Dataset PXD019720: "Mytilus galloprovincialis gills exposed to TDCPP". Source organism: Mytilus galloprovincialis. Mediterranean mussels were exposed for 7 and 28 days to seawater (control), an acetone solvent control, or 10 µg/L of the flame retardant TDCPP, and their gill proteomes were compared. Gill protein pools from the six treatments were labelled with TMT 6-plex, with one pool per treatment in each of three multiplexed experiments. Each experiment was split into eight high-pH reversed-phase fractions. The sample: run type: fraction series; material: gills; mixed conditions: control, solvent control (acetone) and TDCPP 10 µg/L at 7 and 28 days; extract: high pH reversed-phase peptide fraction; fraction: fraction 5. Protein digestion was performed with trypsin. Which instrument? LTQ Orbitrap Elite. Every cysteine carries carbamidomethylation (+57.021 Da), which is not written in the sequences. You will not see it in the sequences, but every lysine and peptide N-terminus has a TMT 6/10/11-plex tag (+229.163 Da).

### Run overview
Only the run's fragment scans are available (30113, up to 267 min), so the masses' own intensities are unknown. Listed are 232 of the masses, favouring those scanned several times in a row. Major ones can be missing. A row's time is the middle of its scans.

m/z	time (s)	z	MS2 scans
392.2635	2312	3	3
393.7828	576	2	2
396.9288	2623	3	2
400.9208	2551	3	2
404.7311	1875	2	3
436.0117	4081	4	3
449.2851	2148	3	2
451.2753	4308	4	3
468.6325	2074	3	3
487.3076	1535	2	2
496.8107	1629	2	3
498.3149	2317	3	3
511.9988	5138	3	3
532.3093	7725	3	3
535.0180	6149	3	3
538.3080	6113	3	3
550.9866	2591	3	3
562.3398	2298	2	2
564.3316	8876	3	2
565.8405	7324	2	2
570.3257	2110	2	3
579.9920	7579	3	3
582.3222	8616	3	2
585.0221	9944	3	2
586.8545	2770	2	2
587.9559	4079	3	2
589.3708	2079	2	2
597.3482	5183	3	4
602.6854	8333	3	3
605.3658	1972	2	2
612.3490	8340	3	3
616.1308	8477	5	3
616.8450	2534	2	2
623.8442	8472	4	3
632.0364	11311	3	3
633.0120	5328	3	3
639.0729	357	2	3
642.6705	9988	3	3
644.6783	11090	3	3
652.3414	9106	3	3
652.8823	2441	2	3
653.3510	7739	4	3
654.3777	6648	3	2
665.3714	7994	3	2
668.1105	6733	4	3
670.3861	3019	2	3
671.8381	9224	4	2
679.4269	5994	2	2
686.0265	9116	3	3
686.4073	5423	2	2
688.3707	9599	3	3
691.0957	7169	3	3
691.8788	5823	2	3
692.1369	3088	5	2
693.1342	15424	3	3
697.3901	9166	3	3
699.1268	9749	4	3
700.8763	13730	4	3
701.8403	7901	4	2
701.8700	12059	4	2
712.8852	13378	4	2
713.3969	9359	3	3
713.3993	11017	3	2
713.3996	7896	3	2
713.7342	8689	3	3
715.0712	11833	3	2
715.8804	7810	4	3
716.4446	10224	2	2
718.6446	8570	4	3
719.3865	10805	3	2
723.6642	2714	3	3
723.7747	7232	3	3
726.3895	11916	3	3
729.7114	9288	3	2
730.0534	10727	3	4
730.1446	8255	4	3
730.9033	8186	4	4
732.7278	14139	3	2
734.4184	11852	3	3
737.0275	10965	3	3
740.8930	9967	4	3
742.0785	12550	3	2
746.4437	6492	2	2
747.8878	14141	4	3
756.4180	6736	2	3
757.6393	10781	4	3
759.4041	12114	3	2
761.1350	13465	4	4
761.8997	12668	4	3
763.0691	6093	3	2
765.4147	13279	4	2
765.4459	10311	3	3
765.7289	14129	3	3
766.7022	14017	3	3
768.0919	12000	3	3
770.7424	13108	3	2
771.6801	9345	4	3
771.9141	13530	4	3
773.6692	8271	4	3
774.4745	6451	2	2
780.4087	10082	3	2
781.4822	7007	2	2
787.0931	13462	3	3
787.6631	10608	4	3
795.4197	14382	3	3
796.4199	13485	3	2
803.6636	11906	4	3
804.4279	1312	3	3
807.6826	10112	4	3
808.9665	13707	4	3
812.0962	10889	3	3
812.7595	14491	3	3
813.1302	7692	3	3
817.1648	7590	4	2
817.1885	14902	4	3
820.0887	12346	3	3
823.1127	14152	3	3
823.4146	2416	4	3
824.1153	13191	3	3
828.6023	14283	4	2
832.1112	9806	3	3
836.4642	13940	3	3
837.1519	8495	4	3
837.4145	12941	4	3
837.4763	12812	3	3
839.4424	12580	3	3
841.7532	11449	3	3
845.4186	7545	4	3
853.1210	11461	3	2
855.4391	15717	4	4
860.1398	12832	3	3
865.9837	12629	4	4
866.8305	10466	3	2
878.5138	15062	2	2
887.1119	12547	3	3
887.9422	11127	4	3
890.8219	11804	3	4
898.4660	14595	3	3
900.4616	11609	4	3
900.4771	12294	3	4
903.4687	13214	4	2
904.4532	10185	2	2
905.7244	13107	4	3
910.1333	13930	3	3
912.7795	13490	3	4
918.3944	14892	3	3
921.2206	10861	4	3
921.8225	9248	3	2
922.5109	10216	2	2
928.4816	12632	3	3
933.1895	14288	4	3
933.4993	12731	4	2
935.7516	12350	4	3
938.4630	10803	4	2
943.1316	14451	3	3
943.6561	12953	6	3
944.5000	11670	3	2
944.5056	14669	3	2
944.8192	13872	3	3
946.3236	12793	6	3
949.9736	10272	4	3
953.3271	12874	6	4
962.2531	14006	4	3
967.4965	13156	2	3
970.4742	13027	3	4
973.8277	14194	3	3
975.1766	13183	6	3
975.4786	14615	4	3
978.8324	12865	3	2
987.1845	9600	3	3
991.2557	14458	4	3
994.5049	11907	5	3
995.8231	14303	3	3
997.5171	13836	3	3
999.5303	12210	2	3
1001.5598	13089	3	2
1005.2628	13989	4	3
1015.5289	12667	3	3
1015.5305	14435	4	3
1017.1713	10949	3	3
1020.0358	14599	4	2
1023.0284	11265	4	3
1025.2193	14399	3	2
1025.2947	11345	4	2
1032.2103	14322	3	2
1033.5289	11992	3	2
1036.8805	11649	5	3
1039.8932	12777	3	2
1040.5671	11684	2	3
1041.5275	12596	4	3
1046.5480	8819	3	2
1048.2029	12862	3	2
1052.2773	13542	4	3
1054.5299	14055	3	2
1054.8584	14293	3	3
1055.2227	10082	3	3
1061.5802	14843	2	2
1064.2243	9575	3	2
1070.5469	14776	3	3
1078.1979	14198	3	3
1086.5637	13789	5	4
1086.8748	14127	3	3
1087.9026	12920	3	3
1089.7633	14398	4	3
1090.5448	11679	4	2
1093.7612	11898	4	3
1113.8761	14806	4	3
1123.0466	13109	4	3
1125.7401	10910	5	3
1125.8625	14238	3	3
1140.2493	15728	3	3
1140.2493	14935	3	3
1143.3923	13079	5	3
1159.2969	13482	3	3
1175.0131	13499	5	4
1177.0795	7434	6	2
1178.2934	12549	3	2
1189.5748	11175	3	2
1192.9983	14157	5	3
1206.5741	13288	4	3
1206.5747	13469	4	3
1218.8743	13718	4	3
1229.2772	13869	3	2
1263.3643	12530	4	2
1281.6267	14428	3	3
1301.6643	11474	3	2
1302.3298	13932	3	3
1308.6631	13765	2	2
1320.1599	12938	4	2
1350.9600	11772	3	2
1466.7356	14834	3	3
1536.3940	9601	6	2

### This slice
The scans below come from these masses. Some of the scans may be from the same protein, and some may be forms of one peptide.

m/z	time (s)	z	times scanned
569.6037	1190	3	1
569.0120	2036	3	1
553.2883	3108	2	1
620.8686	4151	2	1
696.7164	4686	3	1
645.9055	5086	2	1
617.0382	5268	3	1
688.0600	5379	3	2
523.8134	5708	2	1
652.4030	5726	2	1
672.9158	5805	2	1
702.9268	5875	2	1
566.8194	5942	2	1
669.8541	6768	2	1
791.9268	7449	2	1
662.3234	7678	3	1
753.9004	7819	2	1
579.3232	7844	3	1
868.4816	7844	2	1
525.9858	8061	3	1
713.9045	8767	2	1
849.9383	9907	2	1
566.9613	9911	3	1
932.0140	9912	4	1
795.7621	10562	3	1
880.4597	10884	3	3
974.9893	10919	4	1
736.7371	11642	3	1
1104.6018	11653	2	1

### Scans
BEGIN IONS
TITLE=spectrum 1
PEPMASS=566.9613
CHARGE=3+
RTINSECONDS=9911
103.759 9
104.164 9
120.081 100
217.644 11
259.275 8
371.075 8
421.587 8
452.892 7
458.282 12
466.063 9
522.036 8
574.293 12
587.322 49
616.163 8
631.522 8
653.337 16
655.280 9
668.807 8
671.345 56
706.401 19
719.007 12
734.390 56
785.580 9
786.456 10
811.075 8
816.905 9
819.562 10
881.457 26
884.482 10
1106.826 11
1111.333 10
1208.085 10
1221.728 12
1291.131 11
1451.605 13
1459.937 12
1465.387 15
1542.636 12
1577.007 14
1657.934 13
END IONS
Rank 1: EVEFFFPSTGPGR
Confidence: almost certain
Assignments:
574.293 y6
671.345 y7
458.282 b2
587.322 b3
734.390 b4
881.457 b5
653.337 y7-H2O
706.401 a4
120.081 immonium F

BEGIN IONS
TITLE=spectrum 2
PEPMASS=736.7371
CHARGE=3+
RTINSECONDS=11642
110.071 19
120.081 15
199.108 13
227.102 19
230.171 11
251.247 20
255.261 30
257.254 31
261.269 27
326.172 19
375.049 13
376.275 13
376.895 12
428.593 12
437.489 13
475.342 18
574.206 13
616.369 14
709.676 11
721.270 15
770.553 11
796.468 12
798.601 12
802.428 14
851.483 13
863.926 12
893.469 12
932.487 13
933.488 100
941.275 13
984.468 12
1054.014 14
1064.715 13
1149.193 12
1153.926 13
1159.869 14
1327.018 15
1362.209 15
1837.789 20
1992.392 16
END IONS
Rank 1: ISWTTDVPEVFNDVK
Confidence: highly likely
Assignments:
376.275 y1
475.342 y2
851.483 y5
616.369 b3
933.488 b6
326.172 internal VPE
120.081 immonium F
230.171 intact tag

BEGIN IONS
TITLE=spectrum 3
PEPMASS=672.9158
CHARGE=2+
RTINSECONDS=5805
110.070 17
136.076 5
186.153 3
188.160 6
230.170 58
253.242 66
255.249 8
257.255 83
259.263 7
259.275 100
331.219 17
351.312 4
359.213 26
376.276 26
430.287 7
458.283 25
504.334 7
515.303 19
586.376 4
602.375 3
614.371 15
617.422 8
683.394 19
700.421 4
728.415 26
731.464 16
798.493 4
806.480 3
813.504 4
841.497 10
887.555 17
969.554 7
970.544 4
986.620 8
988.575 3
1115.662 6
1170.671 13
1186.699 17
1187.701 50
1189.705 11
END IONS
Rank 1: EVGVNLQK
Confidence: almost certain
Assignments:
376.276 y1
504.334 y2
617.422 y3
731.464 y4
887.555 y6
986.620 y7
359.213 b1
458.283 b2
515.303 b3
614.371 b4
728.415 b5
841.497 b6
969.554 b7
813.504 y5-NH3
331.219 a1
430.287 a2
586.376 a4
700.421 a5
230.170 intact tag

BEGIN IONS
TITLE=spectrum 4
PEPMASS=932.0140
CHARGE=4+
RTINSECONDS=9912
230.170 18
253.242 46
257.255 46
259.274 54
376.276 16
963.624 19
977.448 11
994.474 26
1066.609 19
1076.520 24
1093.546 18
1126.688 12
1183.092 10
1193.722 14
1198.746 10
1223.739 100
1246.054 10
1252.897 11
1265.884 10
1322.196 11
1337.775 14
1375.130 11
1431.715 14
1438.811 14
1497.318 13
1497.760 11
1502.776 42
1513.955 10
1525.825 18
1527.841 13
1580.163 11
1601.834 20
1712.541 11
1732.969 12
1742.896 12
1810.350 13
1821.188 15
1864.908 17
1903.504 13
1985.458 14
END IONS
Rank 1: AYGSRDDVPQIAVIITDGVSTNPYETKK
Confidence: highly likely
Assignments:
376.276 y1
963.624 y4
1126.688 y5
1223.739 y6
1337.775 y7
1438.811 y8
994.474 b7
1093.546 b8
1431.715 b11
1502.776 b12
1601.834 b13
977.448 b7-NH3
1076.520 b8-NH3
230.170 intact tag

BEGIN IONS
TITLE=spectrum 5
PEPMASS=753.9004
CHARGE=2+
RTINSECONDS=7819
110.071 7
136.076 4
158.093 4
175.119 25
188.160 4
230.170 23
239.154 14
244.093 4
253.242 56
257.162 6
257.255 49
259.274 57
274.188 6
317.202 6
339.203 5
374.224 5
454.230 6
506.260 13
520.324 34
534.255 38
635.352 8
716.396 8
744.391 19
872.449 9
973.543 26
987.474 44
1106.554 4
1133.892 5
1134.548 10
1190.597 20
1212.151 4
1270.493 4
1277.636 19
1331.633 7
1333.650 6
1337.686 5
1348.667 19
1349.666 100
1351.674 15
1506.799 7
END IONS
Rank 1: SGCPLQDFVVR
Confidence: almost certain
Assignments:
175.119 y1
274.188 y2
520.324 y4
635.352 y5
973.543 y8
1190.597 y10
317.202 b1
374.224 b2
534.255 b3
744.391 b5
872.449 b6
987.474 b7
1134.548 b8
158.093 y1-NH3
257.162 y2-NH3
506.260 a3
716.396 a5
1106.554 a8
1506.799 prec
339.203 internal PLQ
454.230 internal PLQD
230.170 intact tag

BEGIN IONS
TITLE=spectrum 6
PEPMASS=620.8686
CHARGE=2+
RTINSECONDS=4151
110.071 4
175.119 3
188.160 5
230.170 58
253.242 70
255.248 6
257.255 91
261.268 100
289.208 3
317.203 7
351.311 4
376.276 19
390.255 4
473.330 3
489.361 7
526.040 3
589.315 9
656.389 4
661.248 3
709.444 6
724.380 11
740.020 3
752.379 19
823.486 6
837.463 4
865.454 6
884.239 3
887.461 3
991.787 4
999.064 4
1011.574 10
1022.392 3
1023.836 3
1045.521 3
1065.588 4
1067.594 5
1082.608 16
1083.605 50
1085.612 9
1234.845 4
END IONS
Rank 1: STNGYIK
Confidence: highly likely
Assignments:
376.276 y1
489.361 y2
709.444 y4
823.486 y5
317.203 b1
589.315 b4
752.379 b5
865.454 b6
289.208 a1
390.255 a2
724.380 a5
837.463 a6
230.170 intact tag

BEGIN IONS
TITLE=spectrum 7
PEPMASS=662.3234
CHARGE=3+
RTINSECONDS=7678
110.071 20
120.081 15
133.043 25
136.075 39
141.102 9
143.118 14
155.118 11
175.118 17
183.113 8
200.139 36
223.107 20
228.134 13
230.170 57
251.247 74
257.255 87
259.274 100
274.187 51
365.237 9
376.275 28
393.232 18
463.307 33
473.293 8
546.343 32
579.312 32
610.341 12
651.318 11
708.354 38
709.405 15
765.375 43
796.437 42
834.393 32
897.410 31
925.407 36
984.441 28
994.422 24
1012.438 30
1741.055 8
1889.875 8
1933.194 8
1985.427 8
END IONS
Rank 1: YWEGCSISYM[Oxidation]SK
Confidence: almost certain
Assignments:
376.275 y1
463.307 y2
610.341 y3
393.232 b1
579.312 b2
708.354 b3
765.375 b4
925.407 b5
1012.438 b6
546.343 y3-CH4SO
709.405 y4-CH4SO
796.437 y5-CH4SO
994.422 b6-H2O
365.237 a1
897.410 a5
984.441 a6
133.043 immonium C(cam)
136.075 immonium Y
230.170 intact tag

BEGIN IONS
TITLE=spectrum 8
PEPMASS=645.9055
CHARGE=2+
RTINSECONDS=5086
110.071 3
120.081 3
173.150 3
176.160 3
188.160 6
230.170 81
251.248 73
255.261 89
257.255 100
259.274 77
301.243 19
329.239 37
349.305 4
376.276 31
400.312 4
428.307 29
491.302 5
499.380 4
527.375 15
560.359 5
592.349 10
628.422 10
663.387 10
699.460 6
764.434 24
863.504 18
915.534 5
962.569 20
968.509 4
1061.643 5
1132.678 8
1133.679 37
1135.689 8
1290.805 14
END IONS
Rank 1: VVVTATDK
Confidence: almost certain
Assignments:
376.276 y1
491.302 y2
592.349 y3
663.387 y4
764.434 y5
863.504 y6
962.569 y7
329.239 b1
428.307 b2
527.375 b3
628.422 b4
699.460 b5
915.534 b7
301.243 a1
400.312 a2
499.380 a3
1290.805 prec
230.170 intact tag

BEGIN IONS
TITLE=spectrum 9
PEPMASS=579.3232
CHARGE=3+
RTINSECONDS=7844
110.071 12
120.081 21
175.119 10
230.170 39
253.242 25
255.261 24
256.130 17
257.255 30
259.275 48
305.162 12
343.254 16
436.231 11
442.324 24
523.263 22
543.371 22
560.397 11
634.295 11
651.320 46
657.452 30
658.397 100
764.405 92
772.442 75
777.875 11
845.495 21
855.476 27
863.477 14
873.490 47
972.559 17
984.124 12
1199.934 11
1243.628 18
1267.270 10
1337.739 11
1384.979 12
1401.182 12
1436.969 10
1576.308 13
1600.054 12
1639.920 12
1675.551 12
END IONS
Rank 1: LVTDNTVLQSGGFR
Confidence: about even
Could also be: LVTDNTVIQSGGFR (about even)
Mass alone cannot separate the I and L versions.
Assignments (top candidate):
175.119 y1
436.231 y4
523.263 y5
651.320 y6
764.405 y7
863.477 y8
343.254 b1
442.324 b2
543.371 b3
658.397 b4
772.442 b5
873.490 b6
972.559 b7
305.162 y2-NH3
634.295 y6-NH3
855.476 b6-H2O
845.495 a6
120.081 immonium F
230.170 intact tag

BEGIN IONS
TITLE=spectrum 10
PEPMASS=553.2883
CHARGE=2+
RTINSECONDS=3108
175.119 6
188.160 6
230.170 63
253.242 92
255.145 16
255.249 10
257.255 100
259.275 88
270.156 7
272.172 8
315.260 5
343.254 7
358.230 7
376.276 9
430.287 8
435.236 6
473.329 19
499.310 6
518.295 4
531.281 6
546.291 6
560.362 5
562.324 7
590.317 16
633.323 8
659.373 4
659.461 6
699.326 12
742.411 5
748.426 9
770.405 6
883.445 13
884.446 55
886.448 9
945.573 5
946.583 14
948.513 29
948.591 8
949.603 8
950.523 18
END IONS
Rank 1: ISCPM[Oxidation]PR
Confidence: highly likely
Assignments:
175.119 y1
272.172 y2
343.254 b1
430.287 b2
590.317 b3
255.145 y2-NH3
699.326 y6-CH4SO
770.405 b5-CH4SO
315.260 a1
562.324 a3
230.170 intact tag

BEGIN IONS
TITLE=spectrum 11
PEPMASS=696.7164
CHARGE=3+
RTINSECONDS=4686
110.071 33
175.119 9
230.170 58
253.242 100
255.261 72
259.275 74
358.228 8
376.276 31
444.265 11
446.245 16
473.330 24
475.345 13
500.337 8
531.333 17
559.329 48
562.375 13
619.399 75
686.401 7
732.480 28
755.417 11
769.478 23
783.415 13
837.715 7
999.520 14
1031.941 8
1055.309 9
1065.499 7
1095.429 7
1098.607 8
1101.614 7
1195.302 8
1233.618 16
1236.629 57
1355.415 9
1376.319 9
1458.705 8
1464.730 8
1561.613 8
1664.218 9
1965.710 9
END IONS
Rank 1: ESIHSETTNQLGSVK
Confidence: almost certain
Assignments:
376.276 y1
475.345 y2
562.375 y3
619.399 y4
732.480 y5
446.245 b2
559.329 b3
783.415 b5
358.228 y5-NH3(2+)
531.333 a3
110.071 immonium H
230.170 intact tag

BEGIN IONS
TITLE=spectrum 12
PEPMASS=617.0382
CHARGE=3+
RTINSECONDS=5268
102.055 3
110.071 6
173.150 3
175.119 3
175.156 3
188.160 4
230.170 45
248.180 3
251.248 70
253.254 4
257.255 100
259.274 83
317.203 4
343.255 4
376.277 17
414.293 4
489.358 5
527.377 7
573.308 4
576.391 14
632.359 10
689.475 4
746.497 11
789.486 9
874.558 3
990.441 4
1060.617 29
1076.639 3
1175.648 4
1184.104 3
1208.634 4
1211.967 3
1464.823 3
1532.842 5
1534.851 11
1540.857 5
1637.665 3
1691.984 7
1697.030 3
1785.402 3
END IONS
Rank 1: SKN[Deamidated]GEQGLSLK
Confidence: highly likely
Assignments:
376.277 y1
489.358 y2
576.391 y3
689.475 y4
746.497 y5
874.558 y6
1060.617 y8
1175.648 y9
317.203 b1
789.486 b3
102.055 immonium E
230.170 intact tag

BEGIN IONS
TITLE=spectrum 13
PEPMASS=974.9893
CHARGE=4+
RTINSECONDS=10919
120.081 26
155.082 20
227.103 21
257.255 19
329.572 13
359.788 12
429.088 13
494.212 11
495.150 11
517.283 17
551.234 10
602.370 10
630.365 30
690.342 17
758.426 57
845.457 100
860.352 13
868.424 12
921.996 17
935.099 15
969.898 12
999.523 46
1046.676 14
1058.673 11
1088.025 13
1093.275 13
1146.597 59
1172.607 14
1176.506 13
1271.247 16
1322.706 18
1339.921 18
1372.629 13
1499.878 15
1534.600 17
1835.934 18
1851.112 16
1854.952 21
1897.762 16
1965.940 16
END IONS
Rank 1: EGTIQSPGFIVDSYPENVVCTWTIQRPTSETR
Confidence: about even
Assignments:
690.342 y6
517.283 b3
630.365 b4
758.426 b5
845.457 b6
999.523 b8
1146.597 b9
602.370 a4
155.082 internal PG
227.103 internal PE
120.081 immonium F

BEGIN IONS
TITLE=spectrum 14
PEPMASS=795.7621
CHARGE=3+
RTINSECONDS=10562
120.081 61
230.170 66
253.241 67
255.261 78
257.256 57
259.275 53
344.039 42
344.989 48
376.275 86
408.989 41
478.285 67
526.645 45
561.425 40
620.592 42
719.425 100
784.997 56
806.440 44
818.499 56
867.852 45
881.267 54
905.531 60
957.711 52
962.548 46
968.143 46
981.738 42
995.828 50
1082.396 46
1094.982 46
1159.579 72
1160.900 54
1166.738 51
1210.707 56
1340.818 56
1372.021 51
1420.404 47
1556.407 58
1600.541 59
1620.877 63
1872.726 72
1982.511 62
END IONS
Rank 1: FTIQVSGFNELNSDEVK
Confidence: highly likely
Assignments:
376.275 y1
806.440 y5
478.285 b2
719.425 b4
818.499 b5
905.531 b6
962.548 b7
120.081 immonium F
230.170 intact tag

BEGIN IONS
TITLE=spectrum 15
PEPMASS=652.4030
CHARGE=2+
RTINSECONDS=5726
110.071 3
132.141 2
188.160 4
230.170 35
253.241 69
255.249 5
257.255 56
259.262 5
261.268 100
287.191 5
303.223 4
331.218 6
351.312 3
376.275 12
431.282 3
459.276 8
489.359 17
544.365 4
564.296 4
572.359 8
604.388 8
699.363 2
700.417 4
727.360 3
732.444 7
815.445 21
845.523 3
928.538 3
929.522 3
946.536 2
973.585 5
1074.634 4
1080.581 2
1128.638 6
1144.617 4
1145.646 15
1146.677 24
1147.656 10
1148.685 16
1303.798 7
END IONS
Rank 1: TQLQDLK
Confidence: almost certain
Assignments:
376.275 y1
489.359 y2
604.388 y3
732.444 y4
845.523 y5
973.585 y6
331.218 b1
459.276 b2
572.359 b3
700.417 b4
815.445 b5
303.223 a1
431.282 a2
544.365 a3
1303.798 prec
230.170 intact tag

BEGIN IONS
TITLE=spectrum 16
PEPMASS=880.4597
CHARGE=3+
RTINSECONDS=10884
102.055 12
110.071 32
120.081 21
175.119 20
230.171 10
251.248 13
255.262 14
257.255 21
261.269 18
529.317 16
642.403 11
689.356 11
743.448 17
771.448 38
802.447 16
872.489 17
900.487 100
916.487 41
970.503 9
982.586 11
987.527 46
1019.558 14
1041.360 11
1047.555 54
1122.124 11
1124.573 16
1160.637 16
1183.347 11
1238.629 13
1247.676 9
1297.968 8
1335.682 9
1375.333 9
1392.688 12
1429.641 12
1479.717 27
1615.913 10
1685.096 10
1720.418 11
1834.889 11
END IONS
Rank 1: LADLEEFISGPNHANITQVADR
Confidence: almost certain
Assignments:
175.119 y1
689.356 y6
802.447 y7
916.487 y8
987.527 y9
1124.573 y10
1238.629 y11
1335.682 y12
1392.688 y13
1479.717 y14
529.317 b3
642.403 b4
771.448 b5
900.487 b6
1047.555 b7
1160.637 b8
1247.676 b9
970.503 y9-NH3
743.448 a5
872.489 a6
1019.558 a7
102.055 immonium E
110.071 immonium H
120.081 immonium F
230.171 intact tag

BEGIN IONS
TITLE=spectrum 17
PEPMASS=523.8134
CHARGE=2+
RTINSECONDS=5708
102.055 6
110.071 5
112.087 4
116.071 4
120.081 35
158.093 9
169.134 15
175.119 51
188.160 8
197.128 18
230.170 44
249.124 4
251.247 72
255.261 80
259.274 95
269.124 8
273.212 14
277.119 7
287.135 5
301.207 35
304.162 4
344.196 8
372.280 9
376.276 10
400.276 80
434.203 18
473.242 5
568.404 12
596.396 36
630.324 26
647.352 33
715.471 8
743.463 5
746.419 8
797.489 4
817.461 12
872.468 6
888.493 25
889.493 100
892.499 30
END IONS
Rank 1: AVPVFER
Confidence: almost certain
Assignments:
175.119 y1
304.162 y2
647.352 y5
746.419 y6
301.207 b1
400.276 b2
596.396 b4
743.463 b5
158.093 y1-NH3
287.135 y2-NH3
434.203 y3-NH3
630.324 y5-NH3
273.212 a1
372.280 a2
568.404 a4
715.471 a5
344.196 internal PVF
473.242 internal PVFE
102.055 immonium E
112.087 immonium R-NH3
120.081 immonium F
230.170 intact tag

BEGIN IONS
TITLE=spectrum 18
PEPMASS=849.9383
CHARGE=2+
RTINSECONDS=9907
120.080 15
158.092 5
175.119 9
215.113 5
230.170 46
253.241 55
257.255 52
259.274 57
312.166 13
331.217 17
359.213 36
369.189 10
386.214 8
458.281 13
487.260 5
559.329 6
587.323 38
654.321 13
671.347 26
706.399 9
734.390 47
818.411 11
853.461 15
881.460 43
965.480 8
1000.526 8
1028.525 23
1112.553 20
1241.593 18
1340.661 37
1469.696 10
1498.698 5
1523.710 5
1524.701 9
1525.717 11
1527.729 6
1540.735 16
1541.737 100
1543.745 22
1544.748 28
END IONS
Same neutral mass as scan 1, at another charge and at about the same time. Recurring here: scan 1's b2, b3, b4, b5 and y7.
Rank 1: EVEFFFPSTGPGR
Confidence: almost certain
Assignments:
175.119 y1
386.214 y4
487.260 y5
671.347 y7
818.411 y8
965.480 y9
1112.553 y10
1241.593 y11
1340.661 y12
359.213 b1
458.281 b2
587.323 b3
734.390 b4
881.460 b5
1028.525 b6
158.092 y1-NH3
215.113 y2-NH3
312.166 y3-NH3
369.189 y4-NH3
654.321 y7-NH3
331.217 a1
559.329 a3
706.399 a4
853.461 a5
1000.526 a6
120.080 immonium F
230.170 intact tag

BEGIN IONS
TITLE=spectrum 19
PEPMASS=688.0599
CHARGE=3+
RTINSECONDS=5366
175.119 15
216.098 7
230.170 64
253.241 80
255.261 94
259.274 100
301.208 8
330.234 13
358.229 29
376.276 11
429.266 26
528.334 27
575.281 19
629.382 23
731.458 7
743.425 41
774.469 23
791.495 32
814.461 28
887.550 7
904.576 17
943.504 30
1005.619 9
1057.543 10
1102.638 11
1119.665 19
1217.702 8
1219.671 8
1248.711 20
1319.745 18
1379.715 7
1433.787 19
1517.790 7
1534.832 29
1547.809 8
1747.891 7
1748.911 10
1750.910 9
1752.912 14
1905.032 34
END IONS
Rank 1: QAVTNAENTLSATKR
Confidence: almost certain
Assignments:
175.119 y1
791.495 y5
904.576 y6
1005.619 y7
1119.665 y8
1248.711 y9
1319.745 y10
1433.787 y11
1534.832 y12
358.229 b1
429.266 b2
528.334 b3
629.382 b4
743.425 b5
814.461 b6
943.504 b7
1057.543 b8
774.469 y5-NH3
887.550 y6-NH3
1102.638 y8-NH3
330.234 a1
216.098 internal TN
230.170 intact tag

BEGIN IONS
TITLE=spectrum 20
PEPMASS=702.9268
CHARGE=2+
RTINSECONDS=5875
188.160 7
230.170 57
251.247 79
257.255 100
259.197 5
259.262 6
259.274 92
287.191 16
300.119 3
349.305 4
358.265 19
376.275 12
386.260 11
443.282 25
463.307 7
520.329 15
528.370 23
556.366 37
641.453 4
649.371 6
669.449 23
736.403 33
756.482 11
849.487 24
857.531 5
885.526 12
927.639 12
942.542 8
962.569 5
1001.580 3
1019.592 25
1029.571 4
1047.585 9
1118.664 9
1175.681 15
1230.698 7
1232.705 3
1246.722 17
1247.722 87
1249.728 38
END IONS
Rank 1: VNLLSTDGK
Confidence: highly likely
Assignments:
376.275 y1
649.371 y4
736.403 y5
849.487 y6
962.569 y7
443.282 b2
556.366 b3
669.449 b4
756.482 b5
857.531 b6
1029.571 b8
358.265 y1-H2O
528.370 a3
641.453 a4
1001.580 a8
230.170 intact tag

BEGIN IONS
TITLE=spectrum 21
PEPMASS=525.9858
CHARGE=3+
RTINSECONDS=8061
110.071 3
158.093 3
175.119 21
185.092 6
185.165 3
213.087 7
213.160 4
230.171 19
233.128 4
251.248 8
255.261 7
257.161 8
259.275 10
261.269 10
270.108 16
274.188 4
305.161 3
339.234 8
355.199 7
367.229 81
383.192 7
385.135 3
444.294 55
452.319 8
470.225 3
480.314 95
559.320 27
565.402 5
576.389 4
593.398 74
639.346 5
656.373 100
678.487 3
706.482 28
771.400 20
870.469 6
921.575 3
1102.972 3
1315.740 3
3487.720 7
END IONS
Rank 1: HLLLVDPDGIVR
Confidence: almost certain
Assignments:
175.119 y1
274.188 y2
444.294 y4
559.320 y5
656.373 y6
771.400 y7
870.469 y8
367.229 b1
480.314 b2
593.398 b3
706.482 b4
158.093 y1-NH3
257.161 y2-NH3
639.346 y6-NH3
339.234 a1
452.319 a2
565.402 a3
678.487 a4
185.092 internal DP-CO
185.165 internal LV-CO
213.087 internal DP
213.160 internal LV
270.108 internal PDG
383.192 internal PDGI
385.135 internal DPDG
110.071 immonium H
230.171 intact tag

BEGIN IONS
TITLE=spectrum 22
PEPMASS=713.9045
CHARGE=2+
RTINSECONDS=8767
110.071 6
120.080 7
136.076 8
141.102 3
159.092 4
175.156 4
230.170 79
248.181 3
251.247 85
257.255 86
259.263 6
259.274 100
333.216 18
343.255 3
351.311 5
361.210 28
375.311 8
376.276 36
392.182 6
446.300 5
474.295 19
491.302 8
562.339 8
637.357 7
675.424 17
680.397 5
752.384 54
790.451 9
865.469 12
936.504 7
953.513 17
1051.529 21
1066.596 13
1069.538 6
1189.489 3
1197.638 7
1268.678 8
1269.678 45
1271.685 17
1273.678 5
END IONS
Rank 1: MLYDLADK
Confidence: almost certain
Assignments:
376.276 y1
491.302 y2
562.339 y3
675.424 y4
790.451 y5
953.513 y6
1066.596 y7
361.210 b1
474.295 b2
637.357 b3
752.384 b4
865.469 b5
936.504 b6
1051.529 b7
333.216 a1
446.300 a2
392.182 internal LYD
136.076 immonium Y
230.170 intact tag

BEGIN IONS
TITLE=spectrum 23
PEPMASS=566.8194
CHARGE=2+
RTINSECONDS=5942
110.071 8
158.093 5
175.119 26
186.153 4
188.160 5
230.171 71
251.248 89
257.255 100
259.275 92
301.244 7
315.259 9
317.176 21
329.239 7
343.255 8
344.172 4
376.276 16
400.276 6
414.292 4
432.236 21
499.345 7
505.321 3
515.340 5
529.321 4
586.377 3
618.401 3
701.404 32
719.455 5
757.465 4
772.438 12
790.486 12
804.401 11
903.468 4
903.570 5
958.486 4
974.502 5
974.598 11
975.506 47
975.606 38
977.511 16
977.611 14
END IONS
Rank 1: VAVSDAWR
Confidence: almost certain
Assignments:
175.119 y1
432.236 y3
804.401 y7
329.239 b1
400.276 b2
499.345 b3
586.377 b4
701.404 b5
772.438 b6
158.093 y1-NH3
344.172 y2-NH3
301.244 a1
230.171 intact tag

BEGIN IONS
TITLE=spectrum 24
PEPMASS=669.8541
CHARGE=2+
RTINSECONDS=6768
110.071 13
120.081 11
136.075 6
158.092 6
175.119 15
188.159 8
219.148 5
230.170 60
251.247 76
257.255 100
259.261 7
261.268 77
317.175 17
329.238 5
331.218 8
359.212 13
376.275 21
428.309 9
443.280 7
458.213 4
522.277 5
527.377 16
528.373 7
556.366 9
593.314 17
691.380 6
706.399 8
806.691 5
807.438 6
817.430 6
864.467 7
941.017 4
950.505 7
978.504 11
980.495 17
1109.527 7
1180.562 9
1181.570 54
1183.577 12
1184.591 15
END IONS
Rank 1: EYALTGNWR
Confidence: almost certain
Assignments:
175.119 y1
817.430 y7
980.495 y8
359.212 b1
522.277 b2
593.314 b3
706.399 b4
807.438 b5
864.467 b6
978.504 b7
158.092 y1-NH3
458.213 y3-NH3
331.218 a1
136.075 immonium Y
230.170 intact tag

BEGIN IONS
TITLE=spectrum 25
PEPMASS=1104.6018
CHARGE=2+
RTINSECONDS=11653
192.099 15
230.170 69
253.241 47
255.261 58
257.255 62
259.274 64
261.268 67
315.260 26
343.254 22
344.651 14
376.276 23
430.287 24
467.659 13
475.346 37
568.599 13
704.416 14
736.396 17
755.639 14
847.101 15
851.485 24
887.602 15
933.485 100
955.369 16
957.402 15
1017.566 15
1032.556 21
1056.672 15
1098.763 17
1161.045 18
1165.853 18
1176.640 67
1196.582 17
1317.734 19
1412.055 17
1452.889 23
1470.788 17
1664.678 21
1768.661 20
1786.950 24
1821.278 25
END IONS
Same neutral mass as scan 2, in a different charge state and at about the same time. The peaks in common include scan 2's b6, y1, y2 and y5.
Rank 1: ISWTTDVPEVFNDVK
Confidence: almost certain
Assignments:
376.276 y1
475.346 y2
704.416 y4
851.485 y5
1176.640 y8
343.254 b1
430.287 b2
933.485 b6
1032.556 b7
315.260 a1
230.170 intact tag

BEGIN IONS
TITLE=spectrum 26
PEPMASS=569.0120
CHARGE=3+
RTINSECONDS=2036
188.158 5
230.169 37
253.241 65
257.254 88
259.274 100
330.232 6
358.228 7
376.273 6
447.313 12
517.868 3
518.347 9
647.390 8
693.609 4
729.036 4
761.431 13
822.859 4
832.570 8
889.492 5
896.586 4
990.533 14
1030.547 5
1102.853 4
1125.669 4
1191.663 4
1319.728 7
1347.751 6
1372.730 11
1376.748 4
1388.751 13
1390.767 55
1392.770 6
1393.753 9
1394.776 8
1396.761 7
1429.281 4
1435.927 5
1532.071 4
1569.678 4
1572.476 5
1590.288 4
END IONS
Rank 1: QKTQNEAAK
Confidence: highly likely
Assignments:
376.273 y1
447.313 y2
518.347 y3
647.390 y4
761.431 y5
889.492 y6
990.533 y7
358.228 b1
330.232 a1
230.169 intact tag

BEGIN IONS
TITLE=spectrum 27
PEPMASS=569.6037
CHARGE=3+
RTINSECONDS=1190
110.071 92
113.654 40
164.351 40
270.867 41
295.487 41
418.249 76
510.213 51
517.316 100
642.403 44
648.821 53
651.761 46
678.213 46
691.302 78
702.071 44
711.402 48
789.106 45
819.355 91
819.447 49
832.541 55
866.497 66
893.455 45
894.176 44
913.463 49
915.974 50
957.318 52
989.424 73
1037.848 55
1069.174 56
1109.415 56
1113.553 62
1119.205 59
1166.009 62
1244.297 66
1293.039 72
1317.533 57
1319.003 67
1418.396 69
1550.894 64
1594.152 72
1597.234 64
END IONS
Rank 1: TSVHSM[Oxidation]GAADENSR
Confidence: highly likely
Assignments:
691.302 y6
819.355 y8
418.249 b2
517.316 b3
989.424 y10-CH4SO
110.071 immonium H

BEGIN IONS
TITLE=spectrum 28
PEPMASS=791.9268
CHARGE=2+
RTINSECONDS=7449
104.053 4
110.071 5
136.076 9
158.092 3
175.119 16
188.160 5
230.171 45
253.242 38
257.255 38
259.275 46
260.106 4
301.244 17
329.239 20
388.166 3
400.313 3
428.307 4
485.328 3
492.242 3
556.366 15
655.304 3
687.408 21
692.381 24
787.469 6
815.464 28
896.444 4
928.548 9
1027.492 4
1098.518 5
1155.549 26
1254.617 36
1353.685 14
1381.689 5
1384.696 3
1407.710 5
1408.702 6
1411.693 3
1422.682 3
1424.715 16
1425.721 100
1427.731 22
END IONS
Rank 1: VVGAMQLYSTER
Confidence: almost certain
Assignments:
175.119 y1
492.242 y4
655.304 y5
896.444 y7
1027.492 y8
1098.518 y9
1155.549 y10
1254.617 y11
329.239 b1
428.307 b2
485.328 b3
556.366 b4
687.408 b5
815.464 b6
928.548 b7
158.092 y1-NH3
301.244 a1
400.313 a2
787.469 a6
260.106 internal GAM
388.166 internal GAMQ
104.053 immonium M
136.076 immonium Y
230.171 intact tag

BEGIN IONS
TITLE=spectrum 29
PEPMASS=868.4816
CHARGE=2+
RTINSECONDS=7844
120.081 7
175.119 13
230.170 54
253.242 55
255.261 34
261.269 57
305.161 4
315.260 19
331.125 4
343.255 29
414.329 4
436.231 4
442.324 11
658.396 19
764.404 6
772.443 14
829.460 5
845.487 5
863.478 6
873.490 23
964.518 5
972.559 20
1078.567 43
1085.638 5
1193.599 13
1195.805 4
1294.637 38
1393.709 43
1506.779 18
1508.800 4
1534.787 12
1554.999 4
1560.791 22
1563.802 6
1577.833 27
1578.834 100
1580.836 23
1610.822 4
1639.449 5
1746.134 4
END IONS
Rank 1: LVTDNTVLQSGGFR
Confidence: about even
Could also be: LVTDNTVIQSGGFR (about even)
Mass alone cannot separate the I and L versions.
Assignments (top candidate):
175.119 y1
436.231 y4
764.404 y7
863.478 y8
964.518 y9
1078.567 y10
1193.599 y11
1294.637 y12
1393.709 y13
343.255 b1
442.324 b2
658.396 b4
772.443 b5
873.490 b6
972.559 b7
1085.638 b8
305.161 y2-NH3
315.260 a1
414.329 a2
331.125 internal TDN
120.081 immonium F
230.170 intact tag

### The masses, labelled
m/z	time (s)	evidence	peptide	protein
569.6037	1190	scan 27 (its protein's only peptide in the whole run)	TSVHSM[Oxidation]GAADENSR	Exonuclease domain-containing protein (A0A8B6DAI3) (rests on one peptide)
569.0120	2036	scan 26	QKTQNEAAK	VWFA domain-containing protein (A0A8B6CB10)
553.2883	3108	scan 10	ISCPM[Oxidation]PR	Uncharacterized protein (A0A8B6DK78)
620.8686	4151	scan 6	STNGYIK	Uncharacterized protein (A0A8B6DK78)
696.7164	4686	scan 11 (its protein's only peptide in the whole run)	ESIHSETTNQLGSVK	EF-hand domain-containing protein (A0A8B6G050) (rests on one peptide)
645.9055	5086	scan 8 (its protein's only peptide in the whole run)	VVVTATDK	Uncharacterized protein (A0A8B6C387) (rests on one peptide)
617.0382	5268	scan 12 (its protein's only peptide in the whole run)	SKN[Deamidated]GEQGLSLK	Metalloendopeptidase (A0A8B6HP21) (rests on one peptide)
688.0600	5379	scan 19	QAVTNAENTLSATKR	Molecular chaperone DnaK (A0A8B6FW92)
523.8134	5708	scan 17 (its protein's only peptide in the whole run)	AVPVFER	VWFA domain-containing protein (A0A8B6F364) (rests on one peptide)
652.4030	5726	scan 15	TQLQDLK	Uncharacterized protein (A0A8B6DK78)
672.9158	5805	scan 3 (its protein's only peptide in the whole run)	EVGVNLQK	Contactin associated protein-like 2 (A0A8B6CA87) (rests on one peptide)
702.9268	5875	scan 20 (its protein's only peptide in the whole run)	VNLLSTDGK	B box-type domain-containing protein (A0A8B6GFC5) (rests on one peptide)
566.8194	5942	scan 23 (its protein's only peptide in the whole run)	VAVSDAWR	TIP41-like protein (A0A8B6DPH9) (rests on one peptide)
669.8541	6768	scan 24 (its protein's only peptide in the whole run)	EYALTGNWR	Deoxyribose-phosphate aldolase (A0A8B6D0R4) (rests on one peptide)
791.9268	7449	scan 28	VVGAMQLYSTER	Clathrin heavy chain (A0A8B6GYC9)
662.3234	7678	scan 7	YWEGCSISYM[Oxidation]SK	Uncharacterized protein (A0A8B6DK78)
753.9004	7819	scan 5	SGCPLQDFVVR	Aspartyl aminopeptidase (A0A8B6CUP0)
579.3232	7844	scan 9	LVTDNTVLQSGGFR (I or L uncertain)	Uncharacterized protein (A0A8B6DK78)
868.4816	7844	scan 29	LVTDNTVLQSGGFR (I or L uncertain)	Uncharacterized protein (A0A8B6DK78)
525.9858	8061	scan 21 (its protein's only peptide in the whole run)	HLLLVDPDGIVR	SHC-transforming protein 1 (A0A8B6H488) (rests on one peptide)
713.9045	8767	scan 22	MLYDLADK	Electron transfer flavoprotein subunit alpha (A0A8B6GN87)
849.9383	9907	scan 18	EVEFFFPSTGPGR	Nucleoside-diphosphate kinase (A0A8B6C6M3)
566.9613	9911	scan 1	EVEFFFPSTGPGR	Nucleoside-diphosphate kinase (A0A8B6C6M3)
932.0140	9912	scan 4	AYGSRDDVPQIAVIITDGVSTNPYETKK	VWFA domain-containing protein (A0A8B6CB10)
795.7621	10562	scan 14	FTIQVSGFNELNSDEVK	VWFA domain-containing protein (A0A8B6CB10)
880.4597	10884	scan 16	LADLEEFISGPNHANITQVADR	Clathrin heavy chain (A0A8B6GYC9)
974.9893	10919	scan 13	EGTIQSPGFIVDSYPENVVCTWTIQRPTSETR (uncertain)	Uncharacterized protein (A0A8B6DK78), if the peptide is right
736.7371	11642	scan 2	ISWTTDVPEVFNDVK	Uncharacterized protein (A0A8B6DK78)
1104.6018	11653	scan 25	ISWTTDVPEVFNDVK	Uncharacterized protein (A0A8B6DK78)

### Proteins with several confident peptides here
- Scans 2, 6, 7, 9, 10, 15, 25 and 29: 6 peptides of Uncharacterized protein (MGAL_10B005571, A0A8B6DK78). These scans cover residues 227-255, 362-373, 453-459, 665-671 and 704-710 of its 724 residues. Scan 13 may belong here too.
- Scans 4, 14 and 26: 3 peptides of VWFA domain-containing protein (MGAL_10B052808, A0A8B6CB10). These scans cover residues 166-174, 207-223 and 356-383 of its 443 residues.
- Scans 16 and 28: 2 peptides of Clathrin heavy chain (MGAL_10B026917, A0A8B6GYC9). These scans cover residues 183-194 and 1189-1210 of its 1681 residues.